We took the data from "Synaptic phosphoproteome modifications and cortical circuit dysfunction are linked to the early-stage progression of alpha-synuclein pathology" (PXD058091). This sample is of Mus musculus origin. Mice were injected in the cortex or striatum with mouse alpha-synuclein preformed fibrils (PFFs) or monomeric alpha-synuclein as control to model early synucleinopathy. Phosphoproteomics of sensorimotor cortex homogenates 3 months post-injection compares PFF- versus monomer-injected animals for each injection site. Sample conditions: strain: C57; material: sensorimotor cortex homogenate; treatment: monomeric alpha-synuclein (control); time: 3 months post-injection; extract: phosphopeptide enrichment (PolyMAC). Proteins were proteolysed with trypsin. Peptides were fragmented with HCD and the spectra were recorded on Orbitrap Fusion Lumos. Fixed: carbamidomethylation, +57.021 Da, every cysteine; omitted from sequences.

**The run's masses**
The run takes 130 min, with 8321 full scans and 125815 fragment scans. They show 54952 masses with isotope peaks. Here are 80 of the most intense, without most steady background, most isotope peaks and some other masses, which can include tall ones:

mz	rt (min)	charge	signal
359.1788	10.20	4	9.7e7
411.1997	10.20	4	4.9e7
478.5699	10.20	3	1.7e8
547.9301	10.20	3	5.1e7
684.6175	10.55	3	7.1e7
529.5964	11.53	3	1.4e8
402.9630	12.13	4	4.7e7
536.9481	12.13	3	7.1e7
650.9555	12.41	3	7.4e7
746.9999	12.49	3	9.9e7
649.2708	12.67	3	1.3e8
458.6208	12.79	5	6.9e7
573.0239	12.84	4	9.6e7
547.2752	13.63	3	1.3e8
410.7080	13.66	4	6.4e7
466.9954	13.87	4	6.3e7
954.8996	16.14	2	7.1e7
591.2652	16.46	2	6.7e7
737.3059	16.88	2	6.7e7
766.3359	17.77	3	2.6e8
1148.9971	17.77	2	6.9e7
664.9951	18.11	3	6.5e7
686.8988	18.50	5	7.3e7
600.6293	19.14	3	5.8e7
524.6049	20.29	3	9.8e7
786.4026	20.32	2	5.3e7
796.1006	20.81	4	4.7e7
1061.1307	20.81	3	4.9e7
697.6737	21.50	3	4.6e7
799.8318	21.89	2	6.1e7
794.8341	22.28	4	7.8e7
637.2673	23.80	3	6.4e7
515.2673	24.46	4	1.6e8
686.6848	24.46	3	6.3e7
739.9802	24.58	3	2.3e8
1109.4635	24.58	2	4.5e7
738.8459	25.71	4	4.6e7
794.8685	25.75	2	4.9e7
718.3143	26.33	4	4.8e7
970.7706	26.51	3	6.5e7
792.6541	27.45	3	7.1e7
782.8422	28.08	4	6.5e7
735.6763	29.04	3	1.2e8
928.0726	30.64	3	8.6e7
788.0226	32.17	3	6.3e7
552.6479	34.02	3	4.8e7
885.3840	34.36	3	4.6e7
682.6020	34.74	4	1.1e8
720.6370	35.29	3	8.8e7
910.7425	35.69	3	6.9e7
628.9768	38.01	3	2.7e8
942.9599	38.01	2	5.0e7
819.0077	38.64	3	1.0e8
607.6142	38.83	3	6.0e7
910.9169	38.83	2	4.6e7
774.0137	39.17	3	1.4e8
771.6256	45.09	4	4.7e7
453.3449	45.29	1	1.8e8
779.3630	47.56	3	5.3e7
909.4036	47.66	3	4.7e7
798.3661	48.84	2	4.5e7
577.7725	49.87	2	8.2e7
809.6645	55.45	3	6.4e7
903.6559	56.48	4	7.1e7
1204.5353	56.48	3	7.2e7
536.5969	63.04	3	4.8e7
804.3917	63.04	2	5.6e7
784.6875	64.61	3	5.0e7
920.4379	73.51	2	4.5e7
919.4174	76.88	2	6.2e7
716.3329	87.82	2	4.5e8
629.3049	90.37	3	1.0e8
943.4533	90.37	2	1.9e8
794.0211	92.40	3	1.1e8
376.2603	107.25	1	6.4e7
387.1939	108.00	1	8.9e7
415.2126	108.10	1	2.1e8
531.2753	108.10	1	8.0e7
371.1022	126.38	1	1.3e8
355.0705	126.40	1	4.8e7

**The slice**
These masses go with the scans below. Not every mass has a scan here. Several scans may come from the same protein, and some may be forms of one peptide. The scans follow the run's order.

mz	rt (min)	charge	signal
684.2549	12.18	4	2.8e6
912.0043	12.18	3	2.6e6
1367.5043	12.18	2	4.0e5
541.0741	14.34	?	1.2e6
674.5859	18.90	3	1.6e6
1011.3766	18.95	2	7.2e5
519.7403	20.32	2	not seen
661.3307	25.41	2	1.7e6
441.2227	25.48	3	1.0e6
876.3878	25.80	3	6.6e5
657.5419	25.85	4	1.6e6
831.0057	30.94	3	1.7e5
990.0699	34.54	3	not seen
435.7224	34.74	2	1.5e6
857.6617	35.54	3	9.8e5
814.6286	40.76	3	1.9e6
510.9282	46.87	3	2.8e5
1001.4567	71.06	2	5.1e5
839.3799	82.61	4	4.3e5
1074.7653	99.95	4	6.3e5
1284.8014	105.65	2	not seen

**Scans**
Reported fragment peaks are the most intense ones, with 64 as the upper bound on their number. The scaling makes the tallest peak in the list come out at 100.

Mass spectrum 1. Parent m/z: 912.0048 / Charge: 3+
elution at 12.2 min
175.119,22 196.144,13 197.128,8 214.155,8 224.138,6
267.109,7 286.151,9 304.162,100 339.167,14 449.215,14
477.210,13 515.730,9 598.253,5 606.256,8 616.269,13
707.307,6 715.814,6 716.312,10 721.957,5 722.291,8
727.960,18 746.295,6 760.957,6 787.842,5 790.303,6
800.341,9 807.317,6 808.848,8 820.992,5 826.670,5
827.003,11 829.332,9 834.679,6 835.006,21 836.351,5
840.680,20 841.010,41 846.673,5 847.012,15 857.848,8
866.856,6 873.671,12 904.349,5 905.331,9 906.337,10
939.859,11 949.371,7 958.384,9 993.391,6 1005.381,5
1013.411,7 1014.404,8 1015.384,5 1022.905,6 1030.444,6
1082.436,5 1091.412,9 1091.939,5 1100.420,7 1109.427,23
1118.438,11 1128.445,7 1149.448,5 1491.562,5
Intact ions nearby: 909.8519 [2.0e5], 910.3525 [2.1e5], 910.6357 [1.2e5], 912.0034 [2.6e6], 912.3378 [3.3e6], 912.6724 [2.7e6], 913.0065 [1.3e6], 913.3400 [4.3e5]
Match: QLDHES(ph)DDADREDEERS(ph)QDER [0.99]
Ion assignments: y1 at 175.119; a2 at 214.155; b2-H2O at 224.138; y2-H2O at 286.151; y2 at 304.162; b3-H2O at 339.167; b4-NH3 at 477.210; y8-H3PO4^2 at 515.730; b5-NH3 at 606.256; y5-H3PO4 at 616.269; y11-H3PO4^2 at 715.814; y11-H3PO4^2 iso1 at 716.312; b12^2 at 746.295; b7-H3PO4 at 807.317; y13-H3PO4^2 at 808.848; y13^2 at 857.848; b7 at 905.331; parent-NH3^3 at 906.337; b9-H3PO4 at 993.391; y8-H3PO4 at 1030.444; b18-H3PO4^2 at 1109.427; y8 at 1128.445; b12 at 1491.562

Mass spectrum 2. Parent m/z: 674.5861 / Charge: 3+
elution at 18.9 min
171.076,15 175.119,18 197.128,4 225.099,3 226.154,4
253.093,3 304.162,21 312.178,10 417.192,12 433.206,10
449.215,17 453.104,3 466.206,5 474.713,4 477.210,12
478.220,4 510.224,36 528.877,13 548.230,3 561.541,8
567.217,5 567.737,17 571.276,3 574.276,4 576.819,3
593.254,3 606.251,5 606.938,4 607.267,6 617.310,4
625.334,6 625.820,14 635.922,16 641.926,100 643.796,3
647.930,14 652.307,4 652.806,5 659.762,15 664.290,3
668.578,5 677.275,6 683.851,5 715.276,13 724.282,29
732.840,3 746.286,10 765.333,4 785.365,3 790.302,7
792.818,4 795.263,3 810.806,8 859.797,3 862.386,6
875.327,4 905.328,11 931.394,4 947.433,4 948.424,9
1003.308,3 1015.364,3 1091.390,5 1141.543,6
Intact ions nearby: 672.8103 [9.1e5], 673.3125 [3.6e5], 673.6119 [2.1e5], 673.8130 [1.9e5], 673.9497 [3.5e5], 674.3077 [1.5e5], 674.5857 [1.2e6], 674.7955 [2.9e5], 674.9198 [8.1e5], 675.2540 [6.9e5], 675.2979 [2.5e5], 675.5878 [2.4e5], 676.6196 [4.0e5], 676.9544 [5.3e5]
Match: (pyro)-QLDHES(ph)DDADREDEER [0.99]
Ion assignments: y1 at 175.119; a2 at 197.128; int DH-CO at 225.099; int DH at 253.093; y2 at 304.162; y6^2 at 417.192; y3 at 433.206; a4 at 449.215; b4 at 477.210; y8^2 at 510.224; y4 at 548.230; y9^2 at 567.737; b5 at 606.251; parent-H3PO4^3 at 641.926; y11-H3PO4^2 at 659.762; parent-H2O^3 at 668.578; y5 at 677.275; y12-H3PO4^2 at 724.282; b13-H3PO4^2 at 746.286; b7-H3PO4 at 790.302; y13-H3PO4^2 at 792.818; b14-H3PO4^2 at 810.806; b14^2 at 859.797; b15-H3PO4^2 at 875.327; b8-H3PO4 at 905.328; b8 at 1003.308; b10-H3PO4 at 1091.390

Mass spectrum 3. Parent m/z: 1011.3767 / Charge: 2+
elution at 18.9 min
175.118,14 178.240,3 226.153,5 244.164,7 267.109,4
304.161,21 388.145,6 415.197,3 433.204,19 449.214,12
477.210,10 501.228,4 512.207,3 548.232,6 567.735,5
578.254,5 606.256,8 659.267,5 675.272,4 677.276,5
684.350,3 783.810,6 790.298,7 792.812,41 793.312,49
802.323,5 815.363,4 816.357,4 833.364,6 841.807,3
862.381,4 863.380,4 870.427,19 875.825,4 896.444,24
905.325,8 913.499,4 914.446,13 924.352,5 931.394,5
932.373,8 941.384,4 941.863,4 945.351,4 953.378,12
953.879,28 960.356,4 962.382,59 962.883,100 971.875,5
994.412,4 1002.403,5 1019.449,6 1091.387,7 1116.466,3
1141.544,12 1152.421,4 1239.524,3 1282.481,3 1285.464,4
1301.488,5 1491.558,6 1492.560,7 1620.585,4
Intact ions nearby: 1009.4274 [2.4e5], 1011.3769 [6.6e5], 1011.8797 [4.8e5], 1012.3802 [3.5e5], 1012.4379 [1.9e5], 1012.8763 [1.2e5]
Same neutral mass as scan 2, at another charge and at about the same time. Shared peaks include scan 2's b4, b5, y1, y2, y3, y4, y5 and y9^2.
Match: (pyro)-QLDHES(ph)DDADREDEER [0.99]
Ion assignments: y1 at 175.118; int HE at 267.109; y2 at 304.161; y3-H2O at 415.197; y3 at 433.204; a4 at 449.214; b4 at 477.210; y8-H2O^2 at 501.228; y4 at 548.232; y9^2 at 567.735; a5 at 578.254; b5 at 606.256; y5-H2O at 659.267; b6-H3PO4 at 675.272; y5 at 677.276; b7-H3PO4 at 790.298; y13-H3PO4^2 at 792.812; y13-H3PO4^2 iso1 at 793.312; y6-H2O at 815.363; y6-NH3 at 816.357; y6 at 833.364; y13^2 at 841.807; b8-H3PO4 at 905.325; y7-NH3 at 931.394; parent-H3PO4^2 at 962.382; parent-H3PO4^2 iso1 at 962.883; y8-NH3 at 1002.403; y8 at 1019.449; b10-H3PO4 at 1091.387; y9-H2O at 1116.466; b13-H3PO4 at 1491.558; b13-H3PO4 iso1 at 1492.560; b14-H3PO4 at 1620.585

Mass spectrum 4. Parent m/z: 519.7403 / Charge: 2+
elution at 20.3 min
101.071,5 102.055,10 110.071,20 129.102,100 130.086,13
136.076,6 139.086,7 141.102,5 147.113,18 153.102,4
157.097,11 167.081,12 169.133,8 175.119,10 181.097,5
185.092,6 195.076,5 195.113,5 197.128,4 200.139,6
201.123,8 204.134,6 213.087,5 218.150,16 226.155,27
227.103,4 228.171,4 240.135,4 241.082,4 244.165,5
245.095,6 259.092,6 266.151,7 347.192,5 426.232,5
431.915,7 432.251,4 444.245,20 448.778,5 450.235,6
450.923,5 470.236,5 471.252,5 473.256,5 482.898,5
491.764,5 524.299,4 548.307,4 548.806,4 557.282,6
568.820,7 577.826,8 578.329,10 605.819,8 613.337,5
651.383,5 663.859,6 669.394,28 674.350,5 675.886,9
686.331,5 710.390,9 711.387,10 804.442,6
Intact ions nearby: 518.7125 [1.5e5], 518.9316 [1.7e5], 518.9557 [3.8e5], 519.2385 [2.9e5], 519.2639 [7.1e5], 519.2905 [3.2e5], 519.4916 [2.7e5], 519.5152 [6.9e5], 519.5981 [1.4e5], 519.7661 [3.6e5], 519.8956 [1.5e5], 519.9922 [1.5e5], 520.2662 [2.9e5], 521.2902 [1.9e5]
Match: no peptide assigned

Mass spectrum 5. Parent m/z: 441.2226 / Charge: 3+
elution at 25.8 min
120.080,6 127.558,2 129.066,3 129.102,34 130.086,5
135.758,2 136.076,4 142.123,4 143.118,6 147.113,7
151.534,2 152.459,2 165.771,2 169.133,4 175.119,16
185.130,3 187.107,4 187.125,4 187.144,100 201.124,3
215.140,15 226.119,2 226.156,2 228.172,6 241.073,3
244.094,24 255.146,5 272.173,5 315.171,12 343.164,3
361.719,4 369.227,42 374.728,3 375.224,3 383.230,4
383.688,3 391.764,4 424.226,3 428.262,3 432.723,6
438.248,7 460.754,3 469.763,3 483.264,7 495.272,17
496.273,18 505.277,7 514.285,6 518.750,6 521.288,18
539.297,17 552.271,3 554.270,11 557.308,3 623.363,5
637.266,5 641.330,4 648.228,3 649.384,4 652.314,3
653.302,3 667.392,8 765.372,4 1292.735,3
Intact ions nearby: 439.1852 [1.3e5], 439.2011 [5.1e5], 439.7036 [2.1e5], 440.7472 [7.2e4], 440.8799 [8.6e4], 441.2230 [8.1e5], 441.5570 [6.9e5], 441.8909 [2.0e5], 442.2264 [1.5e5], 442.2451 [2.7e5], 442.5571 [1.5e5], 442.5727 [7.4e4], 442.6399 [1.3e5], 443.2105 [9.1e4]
Match: TLAGDVKTS(ph)PPR [0.95]
Ion assignments: int AG at 129.066; y1 at 175.119; int LA at 185.130; a2 at 187.144; b2 at 215.140; int VK at 228.172; int AGD at 244.094; y2-NH3 at 255.146; y2 at 272.173; int AGDV at 343.164; y3 at 369.227; y7^2 at 432.723; y4-H3PO4 at 438.248; y9-H3PO4^2 at 469.763; y10-H3PO4^2 at 505.277; y9^2 at 518.750; y5-H3PO4 at 539.297; y10^2 at 554.270; y5 at 637.266; y6-H3PO4 at 667.392; y6 at 765.372

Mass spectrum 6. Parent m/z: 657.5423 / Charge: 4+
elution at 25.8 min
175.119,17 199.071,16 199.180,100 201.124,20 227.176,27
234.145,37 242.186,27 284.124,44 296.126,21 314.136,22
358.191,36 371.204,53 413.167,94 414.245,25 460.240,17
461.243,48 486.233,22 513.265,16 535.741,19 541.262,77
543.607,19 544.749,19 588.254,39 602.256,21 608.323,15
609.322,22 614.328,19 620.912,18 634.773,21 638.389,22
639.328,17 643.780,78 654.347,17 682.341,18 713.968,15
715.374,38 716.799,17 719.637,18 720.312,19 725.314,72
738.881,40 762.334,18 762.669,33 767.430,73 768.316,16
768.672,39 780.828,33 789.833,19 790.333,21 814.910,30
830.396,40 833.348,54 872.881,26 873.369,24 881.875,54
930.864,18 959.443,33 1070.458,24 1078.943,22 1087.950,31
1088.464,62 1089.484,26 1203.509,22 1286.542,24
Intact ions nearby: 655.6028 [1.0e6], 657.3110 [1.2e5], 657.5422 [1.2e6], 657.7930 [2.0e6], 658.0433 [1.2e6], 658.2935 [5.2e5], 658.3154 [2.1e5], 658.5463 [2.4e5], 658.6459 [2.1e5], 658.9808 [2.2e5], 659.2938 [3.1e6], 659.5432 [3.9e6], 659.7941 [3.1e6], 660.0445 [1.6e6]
Match: LLKPGEEPSEYT(ph)DEEDTKDHSK [0.99]
Ion assignments: a2 at 199.180; b2 at 227.176; y2 at 234.145; int LK at 242.186; int PGE at 284.124; int EPS-H2O at 296.126; int EPS at 314.136; y6^2 at 358.191; y3 at 371.204; int PGEE at 413.167; y4 at 486.233; y9-H2O^2 at 535.741; y9^2 at 544.749; y10^2 at 602.256; y5 at 614.328; y15^3 at 620.912; b6 at 638.389; y11-H3PO4^2 at 643.780; y6 at 715.374; y12-H3PO4^2 at 725.314; b7 at 767.430; y13-H3PO4^2 at 789.833; y13-H3PO4^2 iso1 at 790.333; y7 at 830.396; y14-H3PO4^2 at 833.348; y15-H3PO4^2 at 881.875; y15^2 at 930.864; y8 at 959.443; y19-H3PO4^2 at 1087.950; y10 at 1203.509; y11-H3PO4 at 1286.542

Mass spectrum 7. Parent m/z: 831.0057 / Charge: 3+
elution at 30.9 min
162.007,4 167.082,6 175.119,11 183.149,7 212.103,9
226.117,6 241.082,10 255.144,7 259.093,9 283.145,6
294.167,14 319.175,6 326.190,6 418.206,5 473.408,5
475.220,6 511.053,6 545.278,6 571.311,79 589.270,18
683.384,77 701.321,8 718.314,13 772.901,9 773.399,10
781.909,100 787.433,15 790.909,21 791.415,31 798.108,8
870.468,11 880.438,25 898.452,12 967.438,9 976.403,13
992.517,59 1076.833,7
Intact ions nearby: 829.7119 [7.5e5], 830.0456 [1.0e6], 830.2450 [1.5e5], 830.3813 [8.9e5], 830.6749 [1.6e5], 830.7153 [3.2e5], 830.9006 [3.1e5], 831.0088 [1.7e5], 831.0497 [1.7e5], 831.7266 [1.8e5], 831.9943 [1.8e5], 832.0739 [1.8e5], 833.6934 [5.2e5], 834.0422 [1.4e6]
Match: KAGPLGGSSY(ph)EEEEEEEGGGGGER via the M+1 peak [0.50]; else KAGPLGGS(ph)SYEEEEEEEGGGGGER via the M+1 peak [0.20]; else KAGPLGGSS(ph)YEEEEEEEGGGGGER via the M+1 peak [0.20]
The site of the modification is ambiguous.
Ion assignments under the best match: y1 at 175.119; y4 at 418.206; y5 at 475.220; y7 at 589.270; y8 at 718.314; y10 at 976.403

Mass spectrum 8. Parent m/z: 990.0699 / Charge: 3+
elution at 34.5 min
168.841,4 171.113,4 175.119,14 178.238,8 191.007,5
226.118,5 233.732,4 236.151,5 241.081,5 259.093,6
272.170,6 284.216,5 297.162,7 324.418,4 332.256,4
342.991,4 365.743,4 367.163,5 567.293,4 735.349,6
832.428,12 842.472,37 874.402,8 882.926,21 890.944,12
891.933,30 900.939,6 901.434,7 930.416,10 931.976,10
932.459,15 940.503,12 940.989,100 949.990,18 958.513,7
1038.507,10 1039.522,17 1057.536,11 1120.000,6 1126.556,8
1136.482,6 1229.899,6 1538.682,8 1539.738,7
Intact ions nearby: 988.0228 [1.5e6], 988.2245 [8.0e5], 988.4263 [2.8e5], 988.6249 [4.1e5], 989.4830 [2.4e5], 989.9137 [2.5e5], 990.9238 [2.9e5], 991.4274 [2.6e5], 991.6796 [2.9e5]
Match: unidentified

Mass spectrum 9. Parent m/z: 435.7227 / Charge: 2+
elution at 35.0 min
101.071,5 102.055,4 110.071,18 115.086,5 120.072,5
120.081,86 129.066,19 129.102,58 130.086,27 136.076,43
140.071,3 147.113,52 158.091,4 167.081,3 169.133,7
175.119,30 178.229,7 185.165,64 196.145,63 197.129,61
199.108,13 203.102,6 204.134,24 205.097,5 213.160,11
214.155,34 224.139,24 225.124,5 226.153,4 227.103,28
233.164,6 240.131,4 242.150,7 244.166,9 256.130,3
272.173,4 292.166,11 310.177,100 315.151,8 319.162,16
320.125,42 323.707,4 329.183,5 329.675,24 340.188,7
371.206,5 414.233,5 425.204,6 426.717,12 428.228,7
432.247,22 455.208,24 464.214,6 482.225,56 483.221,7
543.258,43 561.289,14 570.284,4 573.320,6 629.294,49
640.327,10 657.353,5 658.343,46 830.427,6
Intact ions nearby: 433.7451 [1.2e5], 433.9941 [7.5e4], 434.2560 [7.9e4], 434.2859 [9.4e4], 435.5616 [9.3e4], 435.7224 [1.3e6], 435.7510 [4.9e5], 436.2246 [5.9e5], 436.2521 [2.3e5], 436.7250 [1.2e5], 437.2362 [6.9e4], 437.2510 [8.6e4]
Match: QIFGDYK [0.98]
Ion assignments: a1 at 101.071; Imm-F at 120.081; y1-H2O at 129.102; y1-NH3 at 130.086; Imm-Y at 136.076; y1 at 147.113; int FG at 205.097; a2 at 214.155; b2-H2O at 224.139; b2-NH3 at 225.124; b2 at 242.150; y2-H2O at 292.166; y2 at 310.177; y5^2 at 315.151; int FGD at 320.125; b3-H2O at 371.206; y3 at 425.204; parent-H2O^2 at 426.717; b4-H2O at 428.228; y4-H2O at 464.214; y4 at 482.225; b5-H2O at 543.258; y5 at 629.294

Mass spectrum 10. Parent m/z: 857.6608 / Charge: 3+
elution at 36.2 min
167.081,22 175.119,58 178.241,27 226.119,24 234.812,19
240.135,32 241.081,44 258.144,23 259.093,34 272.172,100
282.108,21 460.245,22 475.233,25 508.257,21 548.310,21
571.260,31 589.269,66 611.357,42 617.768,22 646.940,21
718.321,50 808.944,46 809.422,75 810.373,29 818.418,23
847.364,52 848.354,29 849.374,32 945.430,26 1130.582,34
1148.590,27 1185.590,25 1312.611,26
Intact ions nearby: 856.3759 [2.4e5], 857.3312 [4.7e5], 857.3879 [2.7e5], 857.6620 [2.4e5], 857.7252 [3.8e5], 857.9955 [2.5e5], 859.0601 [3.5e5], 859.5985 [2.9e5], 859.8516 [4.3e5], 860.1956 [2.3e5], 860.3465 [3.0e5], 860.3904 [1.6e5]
Match: KAGPLGGS(ph)S(ph)YEEEEEEEGGGGGER via the M+1 peak [0.25]; else KAGPLGGSS(ph)Y(ph)EEEEEEEGGGGGER via the M+1 peak [0.15]; else KAGPLGGS(ph)SY(ph)EEEEEEEGGGGGER via the M+1 peak [0.15]
The site of the modification is ambiguous.
Ion assignments under the best match: y1 at 175.119; int AGP at 226.119; b3-NH3 at 240.135; y5 at 475.233; y7-H2O at 571.260; y7 at 589.269; y8 at 718.321; y9 at 847.364

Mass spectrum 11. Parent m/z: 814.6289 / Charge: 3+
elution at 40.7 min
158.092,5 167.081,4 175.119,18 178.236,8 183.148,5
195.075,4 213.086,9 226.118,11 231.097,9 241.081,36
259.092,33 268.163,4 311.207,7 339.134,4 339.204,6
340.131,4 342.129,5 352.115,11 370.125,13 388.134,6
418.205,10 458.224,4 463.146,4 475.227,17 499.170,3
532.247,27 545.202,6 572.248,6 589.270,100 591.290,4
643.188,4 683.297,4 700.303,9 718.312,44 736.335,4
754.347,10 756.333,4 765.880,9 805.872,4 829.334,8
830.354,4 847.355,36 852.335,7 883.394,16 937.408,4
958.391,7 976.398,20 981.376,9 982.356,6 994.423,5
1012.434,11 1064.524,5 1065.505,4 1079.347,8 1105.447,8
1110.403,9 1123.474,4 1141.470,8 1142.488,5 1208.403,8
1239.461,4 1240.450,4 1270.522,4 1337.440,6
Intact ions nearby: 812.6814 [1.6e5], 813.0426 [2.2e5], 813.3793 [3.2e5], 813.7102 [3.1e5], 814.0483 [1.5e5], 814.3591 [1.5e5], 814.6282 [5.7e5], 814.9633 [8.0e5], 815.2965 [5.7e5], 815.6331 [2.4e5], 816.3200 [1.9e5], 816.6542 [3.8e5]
Match: AGPLGGS(ph)S(ph)YEEEEEEEGGGGGER [0.80]; else AGPLGGS(ph)SY(ph)EEEEEEEGGGGGER [0.10]; else AGPLGGSS(ph)Y(ph)EEEEEEEGGGGGER [0.05]
The site of the modification is ambiguous.
Ion assignments under the best match: y1-NH3 at 158.092; y1 at 175.119; b3 at 226.118; int EE-CO at 231.097; int EE-H2O at 241.081; int EE at 259.092; a4 at 311.207; b4 at 339.204; int EEE-H2O at 370.125; int EEE at 388.134; y4 at 418.205; y5 at 475.227; y6 at 532.247; y7-NH3 at 572.248; y7 at 589.270; y8-H2O at 700.303; y8 at 718.312; y9-H2O at 829.334; y9 at 847.355; b9-H3PO4 at 852.335; y10-H2O at 958.391; y10 at 976.398; b10-H3PO4 at 981.376; b10 at 1079.347; y11 at 1105.447; b11-H3PO4 at 1110.403; b11 at 1208.403; b12-H3PO4 at 1239.461; b12 at 1337.440

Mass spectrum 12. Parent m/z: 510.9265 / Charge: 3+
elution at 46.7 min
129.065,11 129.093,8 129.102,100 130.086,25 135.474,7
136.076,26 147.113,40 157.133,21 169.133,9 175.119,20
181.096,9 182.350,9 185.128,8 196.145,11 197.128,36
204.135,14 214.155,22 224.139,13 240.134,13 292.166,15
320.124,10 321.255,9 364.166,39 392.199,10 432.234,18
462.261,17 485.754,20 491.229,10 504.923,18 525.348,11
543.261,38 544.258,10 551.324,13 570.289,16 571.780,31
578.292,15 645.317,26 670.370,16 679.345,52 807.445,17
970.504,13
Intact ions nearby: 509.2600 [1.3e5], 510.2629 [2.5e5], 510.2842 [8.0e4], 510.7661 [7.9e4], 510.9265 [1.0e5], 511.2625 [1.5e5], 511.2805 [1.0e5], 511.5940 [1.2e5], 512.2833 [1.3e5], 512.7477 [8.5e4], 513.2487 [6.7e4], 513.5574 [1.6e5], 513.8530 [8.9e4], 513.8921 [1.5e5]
Against scan 9, this peptide measures about 660.33 Da heavier. The peaks in common include that scan's y1. Moved by the same mass, divided by the ion's charge: scan 9's y2 to 970.504 (y8 here), y5^2 to 645.317 (y11^2 here).
Match: QIFGDYKTTICGK [0.99]
Ion assignments: y1-H2O at 129.102; y1-NH3 at 130.086; Imm-Y at 136.076; y1 at 147.113; y2 at 204.135; a2 at 214.155; b2-H2O at 224.139; int YK at 292.166; int FGD at 320.124; y3 at 364.166; y8^2 at 485.754; parent-H2O^3 at 504.923; y9^2 at 543.261; y10^2 at 571.780; y5 at 578.292; y11^2 at 645.317; y6 at 679.345; y7 at 807.445; y8 at 970.504

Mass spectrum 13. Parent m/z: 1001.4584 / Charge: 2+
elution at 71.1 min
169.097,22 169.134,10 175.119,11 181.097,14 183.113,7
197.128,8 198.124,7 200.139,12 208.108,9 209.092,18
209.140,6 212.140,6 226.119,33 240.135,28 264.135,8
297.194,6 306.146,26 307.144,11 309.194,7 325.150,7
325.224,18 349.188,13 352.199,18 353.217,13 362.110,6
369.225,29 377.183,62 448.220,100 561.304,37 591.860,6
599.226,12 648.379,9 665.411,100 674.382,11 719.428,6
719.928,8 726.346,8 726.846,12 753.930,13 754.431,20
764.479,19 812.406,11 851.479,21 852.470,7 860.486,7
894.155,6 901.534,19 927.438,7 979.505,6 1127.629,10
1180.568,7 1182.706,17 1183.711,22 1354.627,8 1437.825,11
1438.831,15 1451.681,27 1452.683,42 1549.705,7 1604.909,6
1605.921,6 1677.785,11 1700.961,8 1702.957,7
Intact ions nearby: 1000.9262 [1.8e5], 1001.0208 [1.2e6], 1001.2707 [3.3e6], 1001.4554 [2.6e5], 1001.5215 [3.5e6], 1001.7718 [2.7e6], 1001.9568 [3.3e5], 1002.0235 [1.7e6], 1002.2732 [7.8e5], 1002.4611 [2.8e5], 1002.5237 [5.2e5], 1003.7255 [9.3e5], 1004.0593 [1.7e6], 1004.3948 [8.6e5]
Match: QVPQPSSAS(ph)LDEYTLMR [0.70]; else QVPQPSS(ph)ASLDEYTLMR [0.10]; else QVPQPS(ph)SASLDEYTLMR [0.10]
The site of the modification is ambiguous.
Ion assignments under the best match: y1 at 175.119; a2 at 200.139; a3 at 297.194; y13-H3PO4^2 at 726.346; y13-H3PO4^2 iso1 at 726.846; y6 at 812.406; y7 at 927.438; y10-H3PO4 at 1180.568; y12-H3PO4 at 1354.627; y13-H3PO4 at 1451.681; y13-H3PO4 iso1 at 1452.683

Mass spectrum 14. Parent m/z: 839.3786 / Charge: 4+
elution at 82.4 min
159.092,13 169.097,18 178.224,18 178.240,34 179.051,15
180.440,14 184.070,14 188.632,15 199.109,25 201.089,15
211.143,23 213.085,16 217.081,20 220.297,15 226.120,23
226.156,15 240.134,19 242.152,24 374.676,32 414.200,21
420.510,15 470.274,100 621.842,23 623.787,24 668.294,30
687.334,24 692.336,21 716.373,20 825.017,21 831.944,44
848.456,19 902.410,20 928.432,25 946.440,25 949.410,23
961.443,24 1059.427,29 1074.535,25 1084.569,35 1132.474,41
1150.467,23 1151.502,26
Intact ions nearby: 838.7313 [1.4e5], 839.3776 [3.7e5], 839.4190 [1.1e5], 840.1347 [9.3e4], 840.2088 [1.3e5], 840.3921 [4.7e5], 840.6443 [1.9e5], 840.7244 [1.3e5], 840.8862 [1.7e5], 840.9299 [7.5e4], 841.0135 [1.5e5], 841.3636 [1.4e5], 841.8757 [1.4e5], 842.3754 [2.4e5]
Match: SPGAFDMSGVGGSLAESVGS(ph)PPPAATPTPT(ph)PPTR via the M+1 peak [0.30]; else SPGAFDMSGVGGSLAESVGS(ph)PPPAATPT(ph)PTPPTR via the M+1 peak [0.15]
The site of the modification is ambiguous.
Ion assignments under the best match: int PGA at 226.120; int PAA at 240.134; y6^2 at 374.676; y4 at 470.274; y13^2 at 692.336; y8-H3PO4 at 848.456; y17^2 at 902.410; y8-H2O at 928.432; y8 at 946.440; b10 at 949.410; b13-H2O at 1132.474

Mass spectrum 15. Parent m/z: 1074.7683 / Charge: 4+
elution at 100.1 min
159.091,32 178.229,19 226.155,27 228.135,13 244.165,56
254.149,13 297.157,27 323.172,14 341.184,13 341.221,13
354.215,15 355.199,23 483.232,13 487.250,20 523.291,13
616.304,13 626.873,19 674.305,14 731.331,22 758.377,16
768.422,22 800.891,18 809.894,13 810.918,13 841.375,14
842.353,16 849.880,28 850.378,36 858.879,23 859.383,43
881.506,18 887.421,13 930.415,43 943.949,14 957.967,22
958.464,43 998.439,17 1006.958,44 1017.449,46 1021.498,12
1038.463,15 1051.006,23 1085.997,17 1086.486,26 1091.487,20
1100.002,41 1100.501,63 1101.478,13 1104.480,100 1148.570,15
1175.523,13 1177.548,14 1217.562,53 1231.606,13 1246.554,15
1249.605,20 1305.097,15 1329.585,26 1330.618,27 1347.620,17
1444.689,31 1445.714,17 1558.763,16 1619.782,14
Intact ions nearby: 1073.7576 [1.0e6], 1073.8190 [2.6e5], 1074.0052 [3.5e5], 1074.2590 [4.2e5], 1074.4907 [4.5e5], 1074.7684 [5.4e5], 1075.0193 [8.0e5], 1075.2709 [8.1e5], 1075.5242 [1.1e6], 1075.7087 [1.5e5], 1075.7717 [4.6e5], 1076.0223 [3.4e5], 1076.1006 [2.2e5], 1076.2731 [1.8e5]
Match: LRTES(ph)IEEHATPNSAPAQWPGVSSLINLLSSAQDEDQPK [0.65]; else LRT(ph)ESIEEHATPNSAPAQWPGVSSLINLLSSAQDEDQPK [0.20]
The site of the modification is ambiguous.
Ion assignments under the best match: Imm-W at 159.091; y2-H2O at 226.155; int IN at 228.135; y2 at 244.165; int PGV at 254.149; int PAQ at 297.157; int PGVS at 341.184; int LIN at 341.221; b3-NH3 at 354.215; y3-NH3 at 355.199; y4 at 487.250; y5 at 616.304; b11^2 at 674.305; y6 at 731.331; b15-H3PO4^2 at 809.894; y7-H2O at 841.375; y7-NH3 at 842.353; b15-H2O^2 at 849.880; b15-NH3^2 at 850.378; b15^2 at 858.879; y7 at 859.383; y8 at 930.415; b18-H3PO4^2 at 957.967; b18-H3PO4^2 iso1 at 958.464; b18-NH3^2 at 998.439; b18^2 at 1006.958; y9 at 1017.449; b8 at 1038.463; b19-H3PO4^2 at 1051.006; y10-H2O at 1086.486; b19-NH3^2 at 1091.487; b19^2 at 1100.002; b19^2 iso1 at 1100.501; y10 at 1104.480; b10-H3PO4 at 1148.570; b9 at 1175.523; y11 at 1217.562; b10 at 1246.554; b11-H3PO4 at 1249.605; b24-NH3^2 at 1305.097; b11-H2O at 1329.585; b11 at 1347.620; y13 at 1444.689

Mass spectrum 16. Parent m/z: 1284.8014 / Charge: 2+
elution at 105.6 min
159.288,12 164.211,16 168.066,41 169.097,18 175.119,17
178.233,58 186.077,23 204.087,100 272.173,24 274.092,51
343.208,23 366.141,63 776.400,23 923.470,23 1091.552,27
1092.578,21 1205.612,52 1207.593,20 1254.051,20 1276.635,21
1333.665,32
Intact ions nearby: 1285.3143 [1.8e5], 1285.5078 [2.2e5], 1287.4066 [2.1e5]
Match: no reliable match

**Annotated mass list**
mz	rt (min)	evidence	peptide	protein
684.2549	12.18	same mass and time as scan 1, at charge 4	QLDHES(ph)DDADREDEERS(ph)QDER	Dmxl2
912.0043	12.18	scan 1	QLDHES(ph)DDADREDEERS(ph)QDER	Dmxl2
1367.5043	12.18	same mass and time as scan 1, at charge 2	QLDHES(ph)DDADREDEERS(ph)QDER	Dmxl2
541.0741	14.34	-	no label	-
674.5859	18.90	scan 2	(pyro)-QLDHES(ph)DDADREDEER	Dmxl2
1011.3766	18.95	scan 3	(pyro)-QLDHES(ph)DDADREDEER	Dmxl2
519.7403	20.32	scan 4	no label	-
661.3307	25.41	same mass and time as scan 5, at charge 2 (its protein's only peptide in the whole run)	TLAGDVKTS(ph)PPR	Aktip (rests on one peptide)
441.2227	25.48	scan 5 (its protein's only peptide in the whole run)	TLAGDVKTS(ph)PPR	Aktip (rests on one peptide)
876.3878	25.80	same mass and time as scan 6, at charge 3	LLKPGEEPSEYT(ph)DEEDTKDHSK	Pgrmc2
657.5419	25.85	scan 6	LLKPGEEPSEYT(ph)DEEDTKDHSK	Pgrmc2
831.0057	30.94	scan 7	KAGPLGGSSY(ph)EEEEEEEGGGGGER via the M+1 peak (site uncertain)	Nectin1
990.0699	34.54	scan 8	no label	-
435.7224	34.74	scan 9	QIFGDYK	Plp1
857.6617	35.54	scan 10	KAGPLGGS(ph)S(ph)YEEEEEEEGGGGGER via the M+1 peak (only a guess)	Nectin1, if the peptide is right
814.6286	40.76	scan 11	AGPLGGS(ph)S(ph)YEEEEEEEGGGGGER (site uncertain)	Nectin1
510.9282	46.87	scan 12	QIFGDYKTTICGK	Plp1
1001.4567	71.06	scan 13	QVPQPSSAS(ph)LDEYTLMR (site uncertain)	Irs2
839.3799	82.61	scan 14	SPGAFDMSGVGGSLAESVGS(ph)PPPAATPTPT(ph)PPTR via the M+1 peak (only a guess)	Epn1, if the peptide is right
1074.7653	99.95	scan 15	LRTES(ph)IEEHATPNSAPAQWPGVSSLINLLSSAQDEDQPK (site uncertain)	Dmxl2
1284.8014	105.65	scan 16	no label	-

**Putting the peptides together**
- Scans 1, 2, 3 and 15: 3 peptides of DmX-like protein 2 (Dmxl2, Q8BPN8). These scans cover residues 418-438 and 2296-2334 of its 3032 residues.
- Scans 7 and 11: 2 peptides of Nectin-1 (Nectin1, Q9JKF6). These scans cover residues 426-449 of its 515 residues. Scan 10 may belong here too.
- Scans 9 and 12: 2 peptides of Myelin proteolipid protein (Plp1, P60202). These scans cover residues 99-111 of its 277 residues.